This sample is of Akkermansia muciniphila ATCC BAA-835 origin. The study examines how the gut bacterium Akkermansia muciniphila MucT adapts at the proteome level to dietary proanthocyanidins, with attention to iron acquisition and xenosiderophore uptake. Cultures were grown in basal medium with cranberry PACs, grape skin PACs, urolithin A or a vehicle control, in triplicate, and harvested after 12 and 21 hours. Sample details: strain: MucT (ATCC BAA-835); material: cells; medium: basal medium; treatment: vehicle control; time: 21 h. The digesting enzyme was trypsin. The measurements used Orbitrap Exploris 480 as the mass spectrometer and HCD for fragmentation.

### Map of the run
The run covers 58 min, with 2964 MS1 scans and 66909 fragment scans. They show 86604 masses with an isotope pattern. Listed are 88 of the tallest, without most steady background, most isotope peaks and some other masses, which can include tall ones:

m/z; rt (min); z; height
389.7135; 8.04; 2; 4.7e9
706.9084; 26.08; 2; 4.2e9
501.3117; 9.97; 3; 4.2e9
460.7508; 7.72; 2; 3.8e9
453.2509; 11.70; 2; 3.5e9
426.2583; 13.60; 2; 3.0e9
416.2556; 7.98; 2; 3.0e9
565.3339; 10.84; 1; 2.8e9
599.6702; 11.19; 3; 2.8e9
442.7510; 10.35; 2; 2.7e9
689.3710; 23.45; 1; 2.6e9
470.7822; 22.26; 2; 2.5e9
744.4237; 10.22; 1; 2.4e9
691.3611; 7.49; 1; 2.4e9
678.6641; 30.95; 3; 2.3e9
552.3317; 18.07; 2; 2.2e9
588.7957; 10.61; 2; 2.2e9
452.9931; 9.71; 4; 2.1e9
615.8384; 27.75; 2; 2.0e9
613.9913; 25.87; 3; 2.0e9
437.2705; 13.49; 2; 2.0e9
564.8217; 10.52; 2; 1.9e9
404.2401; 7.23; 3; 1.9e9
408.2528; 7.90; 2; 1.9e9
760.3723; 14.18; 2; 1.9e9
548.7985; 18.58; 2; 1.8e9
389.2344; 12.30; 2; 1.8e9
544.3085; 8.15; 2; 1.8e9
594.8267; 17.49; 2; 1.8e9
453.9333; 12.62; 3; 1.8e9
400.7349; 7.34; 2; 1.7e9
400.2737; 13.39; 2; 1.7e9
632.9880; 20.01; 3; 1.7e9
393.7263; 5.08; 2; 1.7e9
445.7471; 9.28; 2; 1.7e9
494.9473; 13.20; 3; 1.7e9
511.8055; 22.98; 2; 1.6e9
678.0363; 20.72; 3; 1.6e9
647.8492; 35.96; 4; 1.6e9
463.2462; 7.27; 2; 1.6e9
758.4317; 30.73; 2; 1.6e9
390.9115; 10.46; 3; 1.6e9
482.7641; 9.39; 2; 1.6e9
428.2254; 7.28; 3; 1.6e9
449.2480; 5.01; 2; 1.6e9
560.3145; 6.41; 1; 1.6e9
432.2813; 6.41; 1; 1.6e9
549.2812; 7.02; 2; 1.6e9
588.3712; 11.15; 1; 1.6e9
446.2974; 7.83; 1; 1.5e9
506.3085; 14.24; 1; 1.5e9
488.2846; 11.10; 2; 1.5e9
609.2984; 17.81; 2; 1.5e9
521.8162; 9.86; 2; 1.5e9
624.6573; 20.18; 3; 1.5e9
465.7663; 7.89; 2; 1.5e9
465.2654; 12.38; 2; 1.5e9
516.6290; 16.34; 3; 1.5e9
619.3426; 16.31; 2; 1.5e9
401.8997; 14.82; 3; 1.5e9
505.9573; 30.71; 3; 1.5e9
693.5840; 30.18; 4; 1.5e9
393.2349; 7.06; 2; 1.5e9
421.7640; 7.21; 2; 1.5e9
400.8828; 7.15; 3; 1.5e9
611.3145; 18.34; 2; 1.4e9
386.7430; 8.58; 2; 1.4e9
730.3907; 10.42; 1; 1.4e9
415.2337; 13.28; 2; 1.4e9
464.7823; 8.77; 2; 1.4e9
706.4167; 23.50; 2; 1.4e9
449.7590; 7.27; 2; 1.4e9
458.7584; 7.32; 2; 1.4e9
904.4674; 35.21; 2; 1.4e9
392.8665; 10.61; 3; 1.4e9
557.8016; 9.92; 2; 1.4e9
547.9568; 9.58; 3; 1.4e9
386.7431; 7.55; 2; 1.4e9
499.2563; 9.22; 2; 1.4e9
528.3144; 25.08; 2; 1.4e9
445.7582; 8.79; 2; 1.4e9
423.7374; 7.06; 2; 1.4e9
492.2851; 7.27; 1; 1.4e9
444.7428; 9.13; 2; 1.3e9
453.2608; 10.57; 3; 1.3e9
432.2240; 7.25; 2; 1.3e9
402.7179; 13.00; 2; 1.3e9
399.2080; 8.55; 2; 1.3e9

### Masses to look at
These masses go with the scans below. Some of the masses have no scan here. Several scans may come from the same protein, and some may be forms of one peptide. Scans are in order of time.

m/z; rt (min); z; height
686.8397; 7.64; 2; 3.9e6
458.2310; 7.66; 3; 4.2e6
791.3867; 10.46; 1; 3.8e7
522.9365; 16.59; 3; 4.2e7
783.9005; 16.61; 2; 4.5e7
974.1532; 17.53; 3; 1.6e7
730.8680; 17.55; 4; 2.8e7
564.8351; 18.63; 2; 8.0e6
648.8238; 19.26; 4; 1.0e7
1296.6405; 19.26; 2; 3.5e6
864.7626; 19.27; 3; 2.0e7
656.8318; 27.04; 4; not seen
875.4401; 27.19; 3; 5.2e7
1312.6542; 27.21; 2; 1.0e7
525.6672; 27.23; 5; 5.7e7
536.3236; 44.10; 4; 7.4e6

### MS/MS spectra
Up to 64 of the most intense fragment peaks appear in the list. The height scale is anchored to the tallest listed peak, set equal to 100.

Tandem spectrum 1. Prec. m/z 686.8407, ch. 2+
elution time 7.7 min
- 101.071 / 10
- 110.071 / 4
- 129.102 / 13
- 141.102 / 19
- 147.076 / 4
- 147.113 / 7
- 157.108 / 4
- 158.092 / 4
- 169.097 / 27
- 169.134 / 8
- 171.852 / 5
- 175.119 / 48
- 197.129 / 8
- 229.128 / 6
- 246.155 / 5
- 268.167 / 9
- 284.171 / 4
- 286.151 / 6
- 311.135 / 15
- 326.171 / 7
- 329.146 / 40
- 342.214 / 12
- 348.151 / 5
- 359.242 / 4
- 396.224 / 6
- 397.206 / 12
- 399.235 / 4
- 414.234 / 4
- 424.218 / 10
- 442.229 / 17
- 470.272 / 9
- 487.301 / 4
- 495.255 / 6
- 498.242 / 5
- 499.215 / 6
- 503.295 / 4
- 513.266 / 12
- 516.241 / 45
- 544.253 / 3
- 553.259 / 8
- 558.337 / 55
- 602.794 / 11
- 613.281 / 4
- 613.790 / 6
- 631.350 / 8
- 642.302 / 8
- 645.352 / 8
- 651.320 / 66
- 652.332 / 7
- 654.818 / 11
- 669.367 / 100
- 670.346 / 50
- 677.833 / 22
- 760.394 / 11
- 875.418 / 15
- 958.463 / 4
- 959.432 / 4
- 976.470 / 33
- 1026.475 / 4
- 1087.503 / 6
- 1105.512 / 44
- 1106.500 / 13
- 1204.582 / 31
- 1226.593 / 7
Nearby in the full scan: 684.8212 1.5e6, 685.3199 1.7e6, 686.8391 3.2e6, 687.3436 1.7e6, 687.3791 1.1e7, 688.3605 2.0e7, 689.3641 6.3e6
Possible sequences: {"APVETDEQRAEK": "firm"}
Fragment matches:
mz,ion
101.071,imm(Q)
129.102,y1-H2O
141.102,a2
147.113,y1
169.097,b2
268.167,b3
326.171,internal PVE
397.206,b4
503.295,y4
544.253,y9-H2O++
553.259,y9++
602.794,y10++
613.281,b6
613.790,b11++
631.350,y5
651.320,y11++
677.833,p-H2O++
760.394,y6
875.418,y7
958.463,y8-H2O
959.432,y8-NH3
976.470,y8
1026.475,b9
1087.503,y9-H2O
1105.512,y9
1204.582,y10

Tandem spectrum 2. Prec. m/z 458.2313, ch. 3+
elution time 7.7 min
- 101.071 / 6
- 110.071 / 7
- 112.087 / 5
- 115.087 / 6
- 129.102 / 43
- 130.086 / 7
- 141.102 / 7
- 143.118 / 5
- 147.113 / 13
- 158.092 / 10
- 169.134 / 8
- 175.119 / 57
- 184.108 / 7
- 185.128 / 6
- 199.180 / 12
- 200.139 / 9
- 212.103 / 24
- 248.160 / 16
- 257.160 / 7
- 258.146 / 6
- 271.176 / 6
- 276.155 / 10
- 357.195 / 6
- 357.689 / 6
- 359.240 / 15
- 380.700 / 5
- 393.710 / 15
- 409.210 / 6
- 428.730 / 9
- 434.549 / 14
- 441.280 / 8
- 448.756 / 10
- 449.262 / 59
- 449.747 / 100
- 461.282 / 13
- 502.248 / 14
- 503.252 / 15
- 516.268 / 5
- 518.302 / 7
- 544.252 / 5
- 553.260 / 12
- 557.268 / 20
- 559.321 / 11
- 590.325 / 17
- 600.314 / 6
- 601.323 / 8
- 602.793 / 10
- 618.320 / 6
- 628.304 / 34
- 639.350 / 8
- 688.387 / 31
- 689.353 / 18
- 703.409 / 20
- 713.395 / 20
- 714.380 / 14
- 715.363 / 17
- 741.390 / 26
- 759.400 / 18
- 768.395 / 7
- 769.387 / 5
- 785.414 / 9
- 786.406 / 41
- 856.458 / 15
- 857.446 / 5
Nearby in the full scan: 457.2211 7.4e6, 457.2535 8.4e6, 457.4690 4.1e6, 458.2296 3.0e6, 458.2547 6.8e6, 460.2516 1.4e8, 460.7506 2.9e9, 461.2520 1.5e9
The same neutral mass as scan 1, in a different charge state and at about the same time. Shared peaks include that scan's y1, y9++ and y10++.
Possible sequences: {"APVETDEQRAEK": "good"}
Fragment matches:
mz,ion
101.071,imm(Q)
112.087,imm(R-NH3)
129.102,y1-H2O
130.086,y1-NH3
141.102,a2
147.113,y1
258.146,y2-H2O
276.155,y2
380.700,y6++
434.549,y11+++
544.252,y9-H2O++
553.260,y9++
602.793,y10++
Looks chimeric with: RAEAEAIR, charge 2, m/z 458.25; its peaks: y1 175.119, y3 359.240, b5 557.268, y5 559.321, b6 628.304, b7 741.390, y7 759.400

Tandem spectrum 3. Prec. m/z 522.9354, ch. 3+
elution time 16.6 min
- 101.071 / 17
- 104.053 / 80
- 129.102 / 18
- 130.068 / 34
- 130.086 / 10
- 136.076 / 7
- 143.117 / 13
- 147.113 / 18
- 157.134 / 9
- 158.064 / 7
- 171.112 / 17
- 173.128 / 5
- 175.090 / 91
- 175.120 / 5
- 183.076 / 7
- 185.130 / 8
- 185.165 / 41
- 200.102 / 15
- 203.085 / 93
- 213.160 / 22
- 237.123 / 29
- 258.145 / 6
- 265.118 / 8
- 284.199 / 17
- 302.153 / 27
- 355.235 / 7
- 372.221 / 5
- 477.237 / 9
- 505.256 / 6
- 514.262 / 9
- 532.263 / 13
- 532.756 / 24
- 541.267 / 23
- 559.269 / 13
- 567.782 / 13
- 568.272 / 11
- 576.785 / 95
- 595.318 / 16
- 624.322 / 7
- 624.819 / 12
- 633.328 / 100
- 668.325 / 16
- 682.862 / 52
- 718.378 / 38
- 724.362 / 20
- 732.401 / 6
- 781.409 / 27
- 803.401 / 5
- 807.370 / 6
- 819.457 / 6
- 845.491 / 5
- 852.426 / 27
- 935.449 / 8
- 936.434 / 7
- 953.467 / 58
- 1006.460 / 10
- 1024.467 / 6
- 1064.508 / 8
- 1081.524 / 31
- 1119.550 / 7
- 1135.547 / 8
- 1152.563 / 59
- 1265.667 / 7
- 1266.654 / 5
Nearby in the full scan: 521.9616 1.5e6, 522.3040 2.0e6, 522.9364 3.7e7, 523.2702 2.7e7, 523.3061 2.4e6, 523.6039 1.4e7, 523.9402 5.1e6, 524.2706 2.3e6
Possible sequences: {"MAVIAQTQERYEK": "firm"}
Fragment matches:
mz,ion
101.071,imm(Q)
104.053,imm(M)
129.102,y1-H2O
130.068,y2-NH3++
130.086,y1-NH3
136.076,imm(Y)
143.117,internal AV-CO
147.113,y1
157.134,internal IA-CO
171.112,internal AV
175.090,a2
185.130,internal IA
185.165,internal VI-CO
200.102,internal AQ
203.085,b2
213.160,internal VI
258.145,y2-H2O
284.199,internal AVI
302.153,b3
355.235,internal AVIA
477.237,y7++
532.263,y8-H2O++
532.756,y8-NH3++
541.267,y8++
567.782,y9-H2O++
568.272,y9-NH3++
576.785,y9++
595.318,y4
624.322,y10-H2O++
624.819,y10-NH3++
633.328,y10++
682.862,y11++
718.378,y12++
724.362,y5
852.426,y6
935.449,y7-H2O
936.434,y7-NH3
953.467,y7
1064.508,y8-NH3
1081.524,y8
1135.547,y9-NH3
1152.563,y9

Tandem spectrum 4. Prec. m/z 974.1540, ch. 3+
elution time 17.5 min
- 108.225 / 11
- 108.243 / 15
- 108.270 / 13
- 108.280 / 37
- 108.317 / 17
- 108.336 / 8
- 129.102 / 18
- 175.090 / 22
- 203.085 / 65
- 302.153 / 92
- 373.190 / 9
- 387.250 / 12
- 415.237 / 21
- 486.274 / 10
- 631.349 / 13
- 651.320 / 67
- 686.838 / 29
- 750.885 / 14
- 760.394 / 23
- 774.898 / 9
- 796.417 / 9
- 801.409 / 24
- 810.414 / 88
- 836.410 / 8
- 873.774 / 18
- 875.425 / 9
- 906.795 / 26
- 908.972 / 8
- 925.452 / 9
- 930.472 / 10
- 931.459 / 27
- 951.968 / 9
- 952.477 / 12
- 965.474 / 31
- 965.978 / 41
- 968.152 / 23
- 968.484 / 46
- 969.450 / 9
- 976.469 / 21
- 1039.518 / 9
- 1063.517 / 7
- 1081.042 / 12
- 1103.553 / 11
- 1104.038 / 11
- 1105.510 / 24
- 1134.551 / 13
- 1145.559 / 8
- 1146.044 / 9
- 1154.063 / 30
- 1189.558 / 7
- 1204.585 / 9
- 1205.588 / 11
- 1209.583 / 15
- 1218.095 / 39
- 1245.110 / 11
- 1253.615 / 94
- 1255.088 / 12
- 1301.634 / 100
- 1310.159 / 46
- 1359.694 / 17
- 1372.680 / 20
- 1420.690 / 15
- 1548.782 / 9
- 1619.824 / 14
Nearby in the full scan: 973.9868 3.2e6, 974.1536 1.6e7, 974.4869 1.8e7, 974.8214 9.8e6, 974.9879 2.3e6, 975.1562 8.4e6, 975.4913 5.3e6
Compared with scan 3, this peptide measures about 1353.66 Da heavier. Shared peaks include that scan's b2 and b3. Shifted by that mass, divided by the ion's charge: scan 3's y7++ to 1154.063 (y19++ here), y8++ to 1218.095 (y20++ here), y9++ to 1253.615 (y21++ here), y10++ to 1310.159 (y22++ here), y11++ to 1359.694 (y23++ here).
Possible sequences: {"MAVIAQTQERYEKAPVETDEQRAEK": "firm"}
Fragment matches:
mz,ion
129.102,y1-H2O
175.090,a2
203.085,b2
302.153,b3
415.237,b4
486.274,b5
631.349,y5
651.320,y11++
686.838,y12++
750.885,y13++
760.394,y6
774.898,b13++
801.409,b14-H2O++
810.414,b14++
873.774,y22+++
875.425,y7
906.795,y23+++
930.472,y24+++
965.978,y16-H2O++
968.152,p-H2O+++
968.484,p-NH3+++
976.469,y8
1039.518,y17++
1081.042,b19++
1103.553,y18++
1105.510,y9
1145.559,b20++
1154.063,y19++
1204.585,y10
1205.588,y10 M+1
1209.583,b21++
1218.095,y20++
1245.110,y21-NH3++
1253.615,y21++
1301.634,y11
1310.159,y22++
1359.694,y23++
1372.680,y12
1420.690,b12
1548.782,b13
1619.824,b14

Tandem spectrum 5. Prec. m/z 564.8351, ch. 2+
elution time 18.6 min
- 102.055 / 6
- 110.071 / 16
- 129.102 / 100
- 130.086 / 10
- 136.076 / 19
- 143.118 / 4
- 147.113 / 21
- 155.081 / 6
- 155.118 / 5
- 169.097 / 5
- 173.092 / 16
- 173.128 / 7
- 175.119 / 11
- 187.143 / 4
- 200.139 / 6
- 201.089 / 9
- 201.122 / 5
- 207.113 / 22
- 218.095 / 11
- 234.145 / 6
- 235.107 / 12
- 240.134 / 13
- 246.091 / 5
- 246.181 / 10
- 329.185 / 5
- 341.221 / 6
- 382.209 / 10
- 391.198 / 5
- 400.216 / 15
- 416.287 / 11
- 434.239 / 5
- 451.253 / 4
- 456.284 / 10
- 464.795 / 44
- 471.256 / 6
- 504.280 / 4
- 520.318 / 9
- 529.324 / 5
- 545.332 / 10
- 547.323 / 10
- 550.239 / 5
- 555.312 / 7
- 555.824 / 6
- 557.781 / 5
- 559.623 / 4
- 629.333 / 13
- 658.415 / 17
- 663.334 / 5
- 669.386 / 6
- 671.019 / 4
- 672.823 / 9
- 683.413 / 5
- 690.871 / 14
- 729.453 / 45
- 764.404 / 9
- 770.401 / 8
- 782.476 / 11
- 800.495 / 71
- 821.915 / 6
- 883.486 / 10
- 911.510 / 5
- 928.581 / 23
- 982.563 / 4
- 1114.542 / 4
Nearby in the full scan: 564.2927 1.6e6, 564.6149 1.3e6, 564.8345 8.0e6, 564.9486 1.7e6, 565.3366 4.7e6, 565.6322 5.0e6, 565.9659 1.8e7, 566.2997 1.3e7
Possible sequences: {"AEKAALEGLVK": "firm"}
Fragment matches:
mz,ion
102.055,imm(E)
129.102,y1-H2O
130.086,y1-NH3
147.113,y1
173.092,a2
200.139,internal KA
201.089,b2
246.181,y2
329.185,b3
382.209,b4-H2O
400.216,b4
416.287,y4
456.284,y9-NH3++
464.795,y9++
471.256,b5
520.318,y10-H2O++
529.324,y10++
545.332,y5
555.824,p-H2O++
658.415,y6
729.453,y7
770.401,b8
782.476,y8-H2O
800.495,y8
883.486,b9
928.581,y9
982.563,b10

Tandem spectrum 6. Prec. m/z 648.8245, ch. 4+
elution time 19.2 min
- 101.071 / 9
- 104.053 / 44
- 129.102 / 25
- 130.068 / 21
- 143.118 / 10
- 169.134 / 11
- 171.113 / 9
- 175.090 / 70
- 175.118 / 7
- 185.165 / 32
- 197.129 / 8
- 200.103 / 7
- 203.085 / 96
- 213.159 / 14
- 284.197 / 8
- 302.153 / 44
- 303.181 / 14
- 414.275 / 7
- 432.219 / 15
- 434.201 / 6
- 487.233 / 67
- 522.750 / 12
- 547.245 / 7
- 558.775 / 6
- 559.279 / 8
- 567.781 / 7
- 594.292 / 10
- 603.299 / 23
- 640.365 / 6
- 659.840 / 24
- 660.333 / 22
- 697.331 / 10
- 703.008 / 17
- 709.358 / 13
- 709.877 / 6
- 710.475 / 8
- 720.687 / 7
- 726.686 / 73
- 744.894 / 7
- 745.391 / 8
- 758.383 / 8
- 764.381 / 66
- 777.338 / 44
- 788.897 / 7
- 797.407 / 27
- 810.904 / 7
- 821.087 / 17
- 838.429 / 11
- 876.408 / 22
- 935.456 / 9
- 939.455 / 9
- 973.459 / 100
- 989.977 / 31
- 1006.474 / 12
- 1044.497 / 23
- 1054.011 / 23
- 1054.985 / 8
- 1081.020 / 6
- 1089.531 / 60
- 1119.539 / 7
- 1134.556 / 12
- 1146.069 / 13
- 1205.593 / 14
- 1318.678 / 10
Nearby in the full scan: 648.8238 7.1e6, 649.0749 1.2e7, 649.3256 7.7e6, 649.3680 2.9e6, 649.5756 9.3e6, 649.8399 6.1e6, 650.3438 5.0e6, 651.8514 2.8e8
Against scan 4, this peptide measures about 328.17 Da lighter. The peaks in common include that scan's b2 and b3. Shifted by that mass: that scan's y5 to 303.181 (y2 here), y6 to 432.219 (y3 here), y7 to 547.245 (y4 here), y9 to 777.338 (y6 here), y10 to 876.408 (y7 here).
Possible sequences: {"MAVIAQTQERYEKAPVETDEQR": "firm"}
Fragment matches:
mz,ion
101.071,imm(Q)
104.053,imm(M)
143.118,internal AV-CO
169.134,internal PV-CO
171.113,internal AV
175.090,a2
175.118,y1
185.165,internal VI-CO
197.129,internal PV
200.103,internal AQ
203.085,b2
213.159,internal VI
284.197,internal AVI
302.153,b3
303.181,y2
432.219,y3
487.233,y8++
522.750,y9++
547.245,y4
703.008,y17+++
726.686,y18+++
764.381,y19+++
777.338,y6
797.407,y20+++
810.904,y13++
821.087,y21+++
876.408,y7
939.455,y15++
973.459,y8
989.977,y16++
1044.497,y9
1054.011,y17++
1089.531,y18++
1146.069,y19++

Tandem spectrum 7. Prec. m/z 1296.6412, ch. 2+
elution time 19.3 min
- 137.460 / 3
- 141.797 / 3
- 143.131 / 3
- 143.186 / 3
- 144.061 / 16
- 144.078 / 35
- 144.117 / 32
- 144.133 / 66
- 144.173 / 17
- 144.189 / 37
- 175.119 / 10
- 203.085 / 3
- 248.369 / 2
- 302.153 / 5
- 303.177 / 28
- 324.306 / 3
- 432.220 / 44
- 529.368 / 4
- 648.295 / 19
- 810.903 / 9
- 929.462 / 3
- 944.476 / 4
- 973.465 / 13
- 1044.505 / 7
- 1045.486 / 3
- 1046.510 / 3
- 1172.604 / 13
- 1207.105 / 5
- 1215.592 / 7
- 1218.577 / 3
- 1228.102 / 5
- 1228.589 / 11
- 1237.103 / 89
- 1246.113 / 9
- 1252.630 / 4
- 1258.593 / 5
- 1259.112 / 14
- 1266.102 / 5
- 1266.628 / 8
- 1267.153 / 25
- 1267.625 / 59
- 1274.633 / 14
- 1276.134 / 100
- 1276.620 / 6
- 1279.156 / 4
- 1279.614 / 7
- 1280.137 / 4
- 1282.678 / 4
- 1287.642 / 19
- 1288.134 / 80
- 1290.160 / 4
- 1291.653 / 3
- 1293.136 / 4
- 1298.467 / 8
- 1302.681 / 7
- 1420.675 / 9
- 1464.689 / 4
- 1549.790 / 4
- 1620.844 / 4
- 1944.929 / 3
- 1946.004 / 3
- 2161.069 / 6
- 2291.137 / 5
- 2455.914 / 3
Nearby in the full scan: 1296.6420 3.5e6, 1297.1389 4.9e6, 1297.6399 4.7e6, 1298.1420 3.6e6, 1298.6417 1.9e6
Same neutral mass as scan 6, in a different charge state and at about the same time. The peaks in common include scan 6's b2, b3, y1, y2, y3, y8, y9 and y13++.
Possible sequences: {"MAVIAQTQERYEKAPVETDEQR": "firm"}
Fragment matches:
mz,ion
175.119,y1
203.085,b2
302.153,b3
303.177,y2
432.220,y3
648.295,y5
810.903,y13++
973.465,y8
1044.505,y9
1045.486,y17-NH3++
1172.604,y10
1274.633,b11-NH3
1287.642,p-H2O++
1288.134,p-NH3++
1291.653,b11
1420.675,b12
1464.689,y12
2161.069,b19
2291.137,y19

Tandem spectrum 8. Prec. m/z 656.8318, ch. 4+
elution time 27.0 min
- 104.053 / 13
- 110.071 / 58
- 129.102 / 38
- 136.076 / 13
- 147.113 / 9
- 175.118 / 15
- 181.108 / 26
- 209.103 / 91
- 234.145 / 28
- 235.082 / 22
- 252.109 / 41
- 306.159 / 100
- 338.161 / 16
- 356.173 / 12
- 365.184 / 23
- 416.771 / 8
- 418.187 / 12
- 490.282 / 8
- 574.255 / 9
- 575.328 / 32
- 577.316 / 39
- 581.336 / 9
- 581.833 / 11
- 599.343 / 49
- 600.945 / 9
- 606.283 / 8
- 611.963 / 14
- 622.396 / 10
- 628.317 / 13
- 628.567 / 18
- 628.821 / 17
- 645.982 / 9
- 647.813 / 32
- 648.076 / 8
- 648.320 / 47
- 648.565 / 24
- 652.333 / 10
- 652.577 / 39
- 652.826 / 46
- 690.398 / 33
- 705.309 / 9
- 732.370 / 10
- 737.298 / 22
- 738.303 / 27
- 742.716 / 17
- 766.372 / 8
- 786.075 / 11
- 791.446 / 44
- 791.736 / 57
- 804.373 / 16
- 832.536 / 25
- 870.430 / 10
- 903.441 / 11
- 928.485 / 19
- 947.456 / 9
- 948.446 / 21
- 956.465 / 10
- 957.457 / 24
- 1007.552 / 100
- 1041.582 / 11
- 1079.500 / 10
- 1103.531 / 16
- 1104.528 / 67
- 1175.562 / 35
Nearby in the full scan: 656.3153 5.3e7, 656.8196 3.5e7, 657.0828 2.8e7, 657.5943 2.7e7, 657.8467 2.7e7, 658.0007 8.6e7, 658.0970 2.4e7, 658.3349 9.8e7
Possible sequences: {"NHFYRFPGVDNDKDKTLSAMLR": "good"}
Fragment matches:
mz,ion
104.053,imm(M)
110.071,imm(H)
136.076,imm(Y)
175.118,y1
235.082,b2-NH3
252.109,b2
490.282,y4
577.316,y5
581.833,y10++
611.963,b15+++
628.317,y21++++
628.567,y21++++ M+1
628.821,y21++++ M+2
652.333,p-H2O++++
652.577,p-NH3++++
652.826,p-NH3++++ M+1
690.398,y6
742.716,y19+++
791.446,y7
791.736,y20+++
1103.531,b19++

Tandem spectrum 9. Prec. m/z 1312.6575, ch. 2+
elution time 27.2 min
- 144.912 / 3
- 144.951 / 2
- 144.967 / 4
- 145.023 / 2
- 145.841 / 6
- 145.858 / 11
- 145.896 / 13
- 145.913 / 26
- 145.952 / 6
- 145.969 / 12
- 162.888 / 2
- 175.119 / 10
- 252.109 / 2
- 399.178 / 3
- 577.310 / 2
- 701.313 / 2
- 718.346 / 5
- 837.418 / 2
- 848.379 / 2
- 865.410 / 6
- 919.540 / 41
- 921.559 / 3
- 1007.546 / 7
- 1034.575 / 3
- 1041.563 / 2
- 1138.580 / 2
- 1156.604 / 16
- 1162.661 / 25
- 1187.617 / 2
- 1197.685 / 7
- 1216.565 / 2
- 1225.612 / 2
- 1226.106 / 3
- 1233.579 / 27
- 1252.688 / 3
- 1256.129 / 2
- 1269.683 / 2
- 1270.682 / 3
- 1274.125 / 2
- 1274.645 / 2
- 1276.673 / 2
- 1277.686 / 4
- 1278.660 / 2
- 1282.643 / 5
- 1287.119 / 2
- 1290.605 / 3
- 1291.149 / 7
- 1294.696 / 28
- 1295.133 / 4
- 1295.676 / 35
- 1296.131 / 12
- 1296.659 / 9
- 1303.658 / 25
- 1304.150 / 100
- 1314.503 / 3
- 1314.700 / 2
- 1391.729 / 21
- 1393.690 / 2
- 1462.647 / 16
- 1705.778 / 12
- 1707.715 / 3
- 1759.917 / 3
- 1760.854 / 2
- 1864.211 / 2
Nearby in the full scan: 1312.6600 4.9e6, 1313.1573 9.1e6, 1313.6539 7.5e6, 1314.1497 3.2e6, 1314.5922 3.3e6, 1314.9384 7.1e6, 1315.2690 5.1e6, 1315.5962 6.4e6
The same neutral mass as scan 8, at another charge and at about the same time. Recurring here: scan 8's b2, y1 and y5.
Possible sequences: {"NHFYRFPGVDNDKDKTLSAMLR": "firm"}
Fragment matches:
mz,ion
175.119,y1
252.109,b2
399.178,b3
577.310,y5
701.313,b5-NH3
718.346,b5
837.418,a6
848.379,b6-NH3
865.410,b6
919.540,y8
1034.575,y9
1162.661,y10
1216.565,b10-NH3
1225.612,b21++
1226.106,b21++ M+1
1233.579,b10
1277.686,y11
1303.658,p-H2O++
1304.150,p-NH3++
1391.729,y12
1462.647,b12
1705.778,b14
1759.917,y16

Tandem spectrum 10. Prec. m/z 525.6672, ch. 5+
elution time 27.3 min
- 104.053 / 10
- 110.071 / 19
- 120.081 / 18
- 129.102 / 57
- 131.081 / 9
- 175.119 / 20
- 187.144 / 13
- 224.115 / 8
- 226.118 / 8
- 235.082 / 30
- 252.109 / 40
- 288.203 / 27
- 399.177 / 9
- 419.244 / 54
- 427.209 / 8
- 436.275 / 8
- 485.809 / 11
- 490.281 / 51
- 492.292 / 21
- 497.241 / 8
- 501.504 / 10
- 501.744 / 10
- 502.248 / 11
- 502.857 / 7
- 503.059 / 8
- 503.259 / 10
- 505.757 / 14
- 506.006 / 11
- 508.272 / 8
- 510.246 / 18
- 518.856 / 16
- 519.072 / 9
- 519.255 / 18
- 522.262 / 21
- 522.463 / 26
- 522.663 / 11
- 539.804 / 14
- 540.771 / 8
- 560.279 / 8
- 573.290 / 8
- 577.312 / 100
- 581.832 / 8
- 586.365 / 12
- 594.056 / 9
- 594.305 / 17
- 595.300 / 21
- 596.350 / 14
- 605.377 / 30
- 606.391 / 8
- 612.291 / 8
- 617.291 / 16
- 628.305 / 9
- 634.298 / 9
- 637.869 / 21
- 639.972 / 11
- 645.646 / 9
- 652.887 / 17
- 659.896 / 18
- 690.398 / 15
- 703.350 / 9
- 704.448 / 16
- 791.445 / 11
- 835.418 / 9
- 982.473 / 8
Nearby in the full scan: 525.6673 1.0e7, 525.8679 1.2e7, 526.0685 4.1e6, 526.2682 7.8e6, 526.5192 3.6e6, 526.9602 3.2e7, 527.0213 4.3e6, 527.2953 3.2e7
Same neutral mass as scan 9, in a different charge state and at about the same time. Shared peaks include scan 9's b2, b3, y1 and y5.
Possible sequences: {"NHFYRFPGVDNDKDKTLSAMLR": "firm"}
Fragment matches:
mz,ion
104.053,imm(M)
110.071,imm(H)
120.081,imm(F)
175.119,y1
224.115,a2
235.082,b2-NH3
252.109,b2
288.203,y2
399.177,b3
419.244,y3
490.281,y4
502.857,y21^5
503.059,y21^5 M+1
503.259,y21^5 M+2
510.246,b8++
522.262,p-NH3^5
522.463,p-NH3^5 M+1
522.663,p-NH3^5 M+2
577.312,y5
581.832,y10++
617.291,b10++
645.646,b16+++
690.398,y6
791.445,y7

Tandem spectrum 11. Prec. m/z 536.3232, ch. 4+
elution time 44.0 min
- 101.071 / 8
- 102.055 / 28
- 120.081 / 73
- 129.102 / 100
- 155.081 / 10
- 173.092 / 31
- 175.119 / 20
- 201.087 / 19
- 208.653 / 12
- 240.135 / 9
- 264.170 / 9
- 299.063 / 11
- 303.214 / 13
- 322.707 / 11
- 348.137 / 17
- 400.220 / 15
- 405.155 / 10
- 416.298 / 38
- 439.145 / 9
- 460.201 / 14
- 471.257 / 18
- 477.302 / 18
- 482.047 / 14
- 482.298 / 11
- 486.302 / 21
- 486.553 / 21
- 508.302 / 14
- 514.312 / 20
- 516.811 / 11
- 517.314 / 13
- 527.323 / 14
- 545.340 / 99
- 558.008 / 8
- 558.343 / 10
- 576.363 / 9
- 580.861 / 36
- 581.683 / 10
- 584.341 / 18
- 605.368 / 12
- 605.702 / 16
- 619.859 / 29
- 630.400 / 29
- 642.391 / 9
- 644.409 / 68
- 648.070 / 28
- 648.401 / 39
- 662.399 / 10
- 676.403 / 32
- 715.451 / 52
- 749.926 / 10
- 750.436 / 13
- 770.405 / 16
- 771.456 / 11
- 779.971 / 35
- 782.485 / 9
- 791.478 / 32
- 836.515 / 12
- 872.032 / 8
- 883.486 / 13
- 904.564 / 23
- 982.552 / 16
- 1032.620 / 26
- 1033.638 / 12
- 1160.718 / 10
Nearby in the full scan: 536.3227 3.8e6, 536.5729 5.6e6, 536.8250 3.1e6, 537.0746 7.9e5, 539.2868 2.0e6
Relative to scan 5, this peptide measures about 1013.61 Da heavier. Shared peaks include scan 5's b2, b4, b5, b8, b9 and b10. Shifted by that mass: that scan's y1 to 1160.718 (y9 here).
Possible sequences: {"AEKAALEGLVKQLFVELKR": "firm"}
Fragment matches:
mz,ion
101.071,imm(Q)
102.055,imm(E)
120.081,imm(F)
173.092,a2
175.119,y1
201.087,b2
208.653,y3++
264.170,y4-H2O++
303.214,y2
322.707,y5++
400.220,b4
416.298,y3
471.257,b5
477.302,y12+++
486.302,y17++++
486.553,y17++++ M+1
508.302,y8-NH3++
516.811,y8++
517.314,internal KQLF
527.323,y4-H2O
545.340,y4
558.008,y14+++
558.343,y14+++ M+1
580.861,y9++
581.683,y15+++
584.341,b6
605.368,y16+++
605.702,y16+++ M+1
619.859,b12++
630.400,y10++
644.409,y5
648.070,y17+++
648.401,y17+++ M+1
676.403,b13++
715.451,y12++
749.926,b14++
770.405,b8
771.456,y13-NH3++
779.971,y13++
791.478,y6
836.515,y14++
872.032,y15++
883.486,b9
904.564,y7
982.552,b10
1032.620,y8
1160.718,y9

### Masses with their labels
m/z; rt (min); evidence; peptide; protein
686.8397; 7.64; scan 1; APVETDEQRAEK; Tetratricopeptide TPR_2 repeat protein (B2UP12)
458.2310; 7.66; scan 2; APVETDEQRAEK; Tetratricopeptide TPR_2 repeat protein (B2UP12)
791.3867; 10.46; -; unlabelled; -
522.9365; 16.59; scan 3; MAVIAQTQERYEK; Tetratricopeptide TPR_2 repeat protein (B2UP12)
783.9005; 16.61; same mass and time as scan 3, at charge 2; MAVIAQTQERYEK; Tetratricopeptide TPR_2 repeat protein (B2UP12)
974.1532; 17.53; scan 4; MAVIAQTQERYEKAPVETDEQRAEK; Tetratricopeptide TPR_2 repeat protein (B2UP12)
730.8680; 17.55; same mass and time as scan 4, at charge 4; MAVIAQTQERYEKAPVETDEQRAEK; Tetratricopeptide TPR_2 repeat protein (B2UP12)
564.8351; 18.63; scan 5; AEKAALEGLVK; Tetratricopeptide TPR_2 repeat protein (B2UP12)
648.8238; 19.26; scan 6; MAVIAQTQERYEKAPVETDEQR; Tetratricopeptide TPR_2 repeat protein (B2UP12)
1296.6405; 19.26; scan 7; MAVIAQTQERYEKAPVETDEQR; Tetratricopeptide TPR_2 repeat protein (B2UP12)
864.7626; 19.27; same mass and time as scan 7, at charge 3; MAVIAQTQERYEKAPVETDEQR; Tetratricopeptide TPR_2 repeat protein (B2UP12)
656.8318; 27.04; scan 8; NHFYRFPGVDNDKDKTLSAMLR; Tetratricopeptide TPR_2 repeat protein (B2UP12)
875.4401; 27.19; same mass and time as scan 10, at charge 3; NHFYRFPGVDNDKDKTLSAMLR; Tetratricopeptide TPR_2 repeat protein (B2UP12)
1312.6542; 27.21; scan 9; NHFYRFPGVDNDKDKTLSAMLR; Tetratricopeptide TPR_2 repeat protein (B2UP12)
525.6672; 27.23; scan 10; NHFYRFPGVDNDKDKTLSAMLR; Tetratricopeptide TPR_2 repeat protein (B2UP12)
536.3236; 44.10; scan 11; AEKAALEGLVKQLFVELKR; Tetratricopeptide TPR_2 repeat protein (B2UP12)

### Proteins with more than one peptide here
- Scans 1, 2, 3, 4, 5, 6, 7, 8, 9, 10 and 11: 7 peptides of Tetratricopeptide TPR_2 repeat protein (Amuc_0544, B2UP12). These scans cover residues 742-804 of its 1077 residues.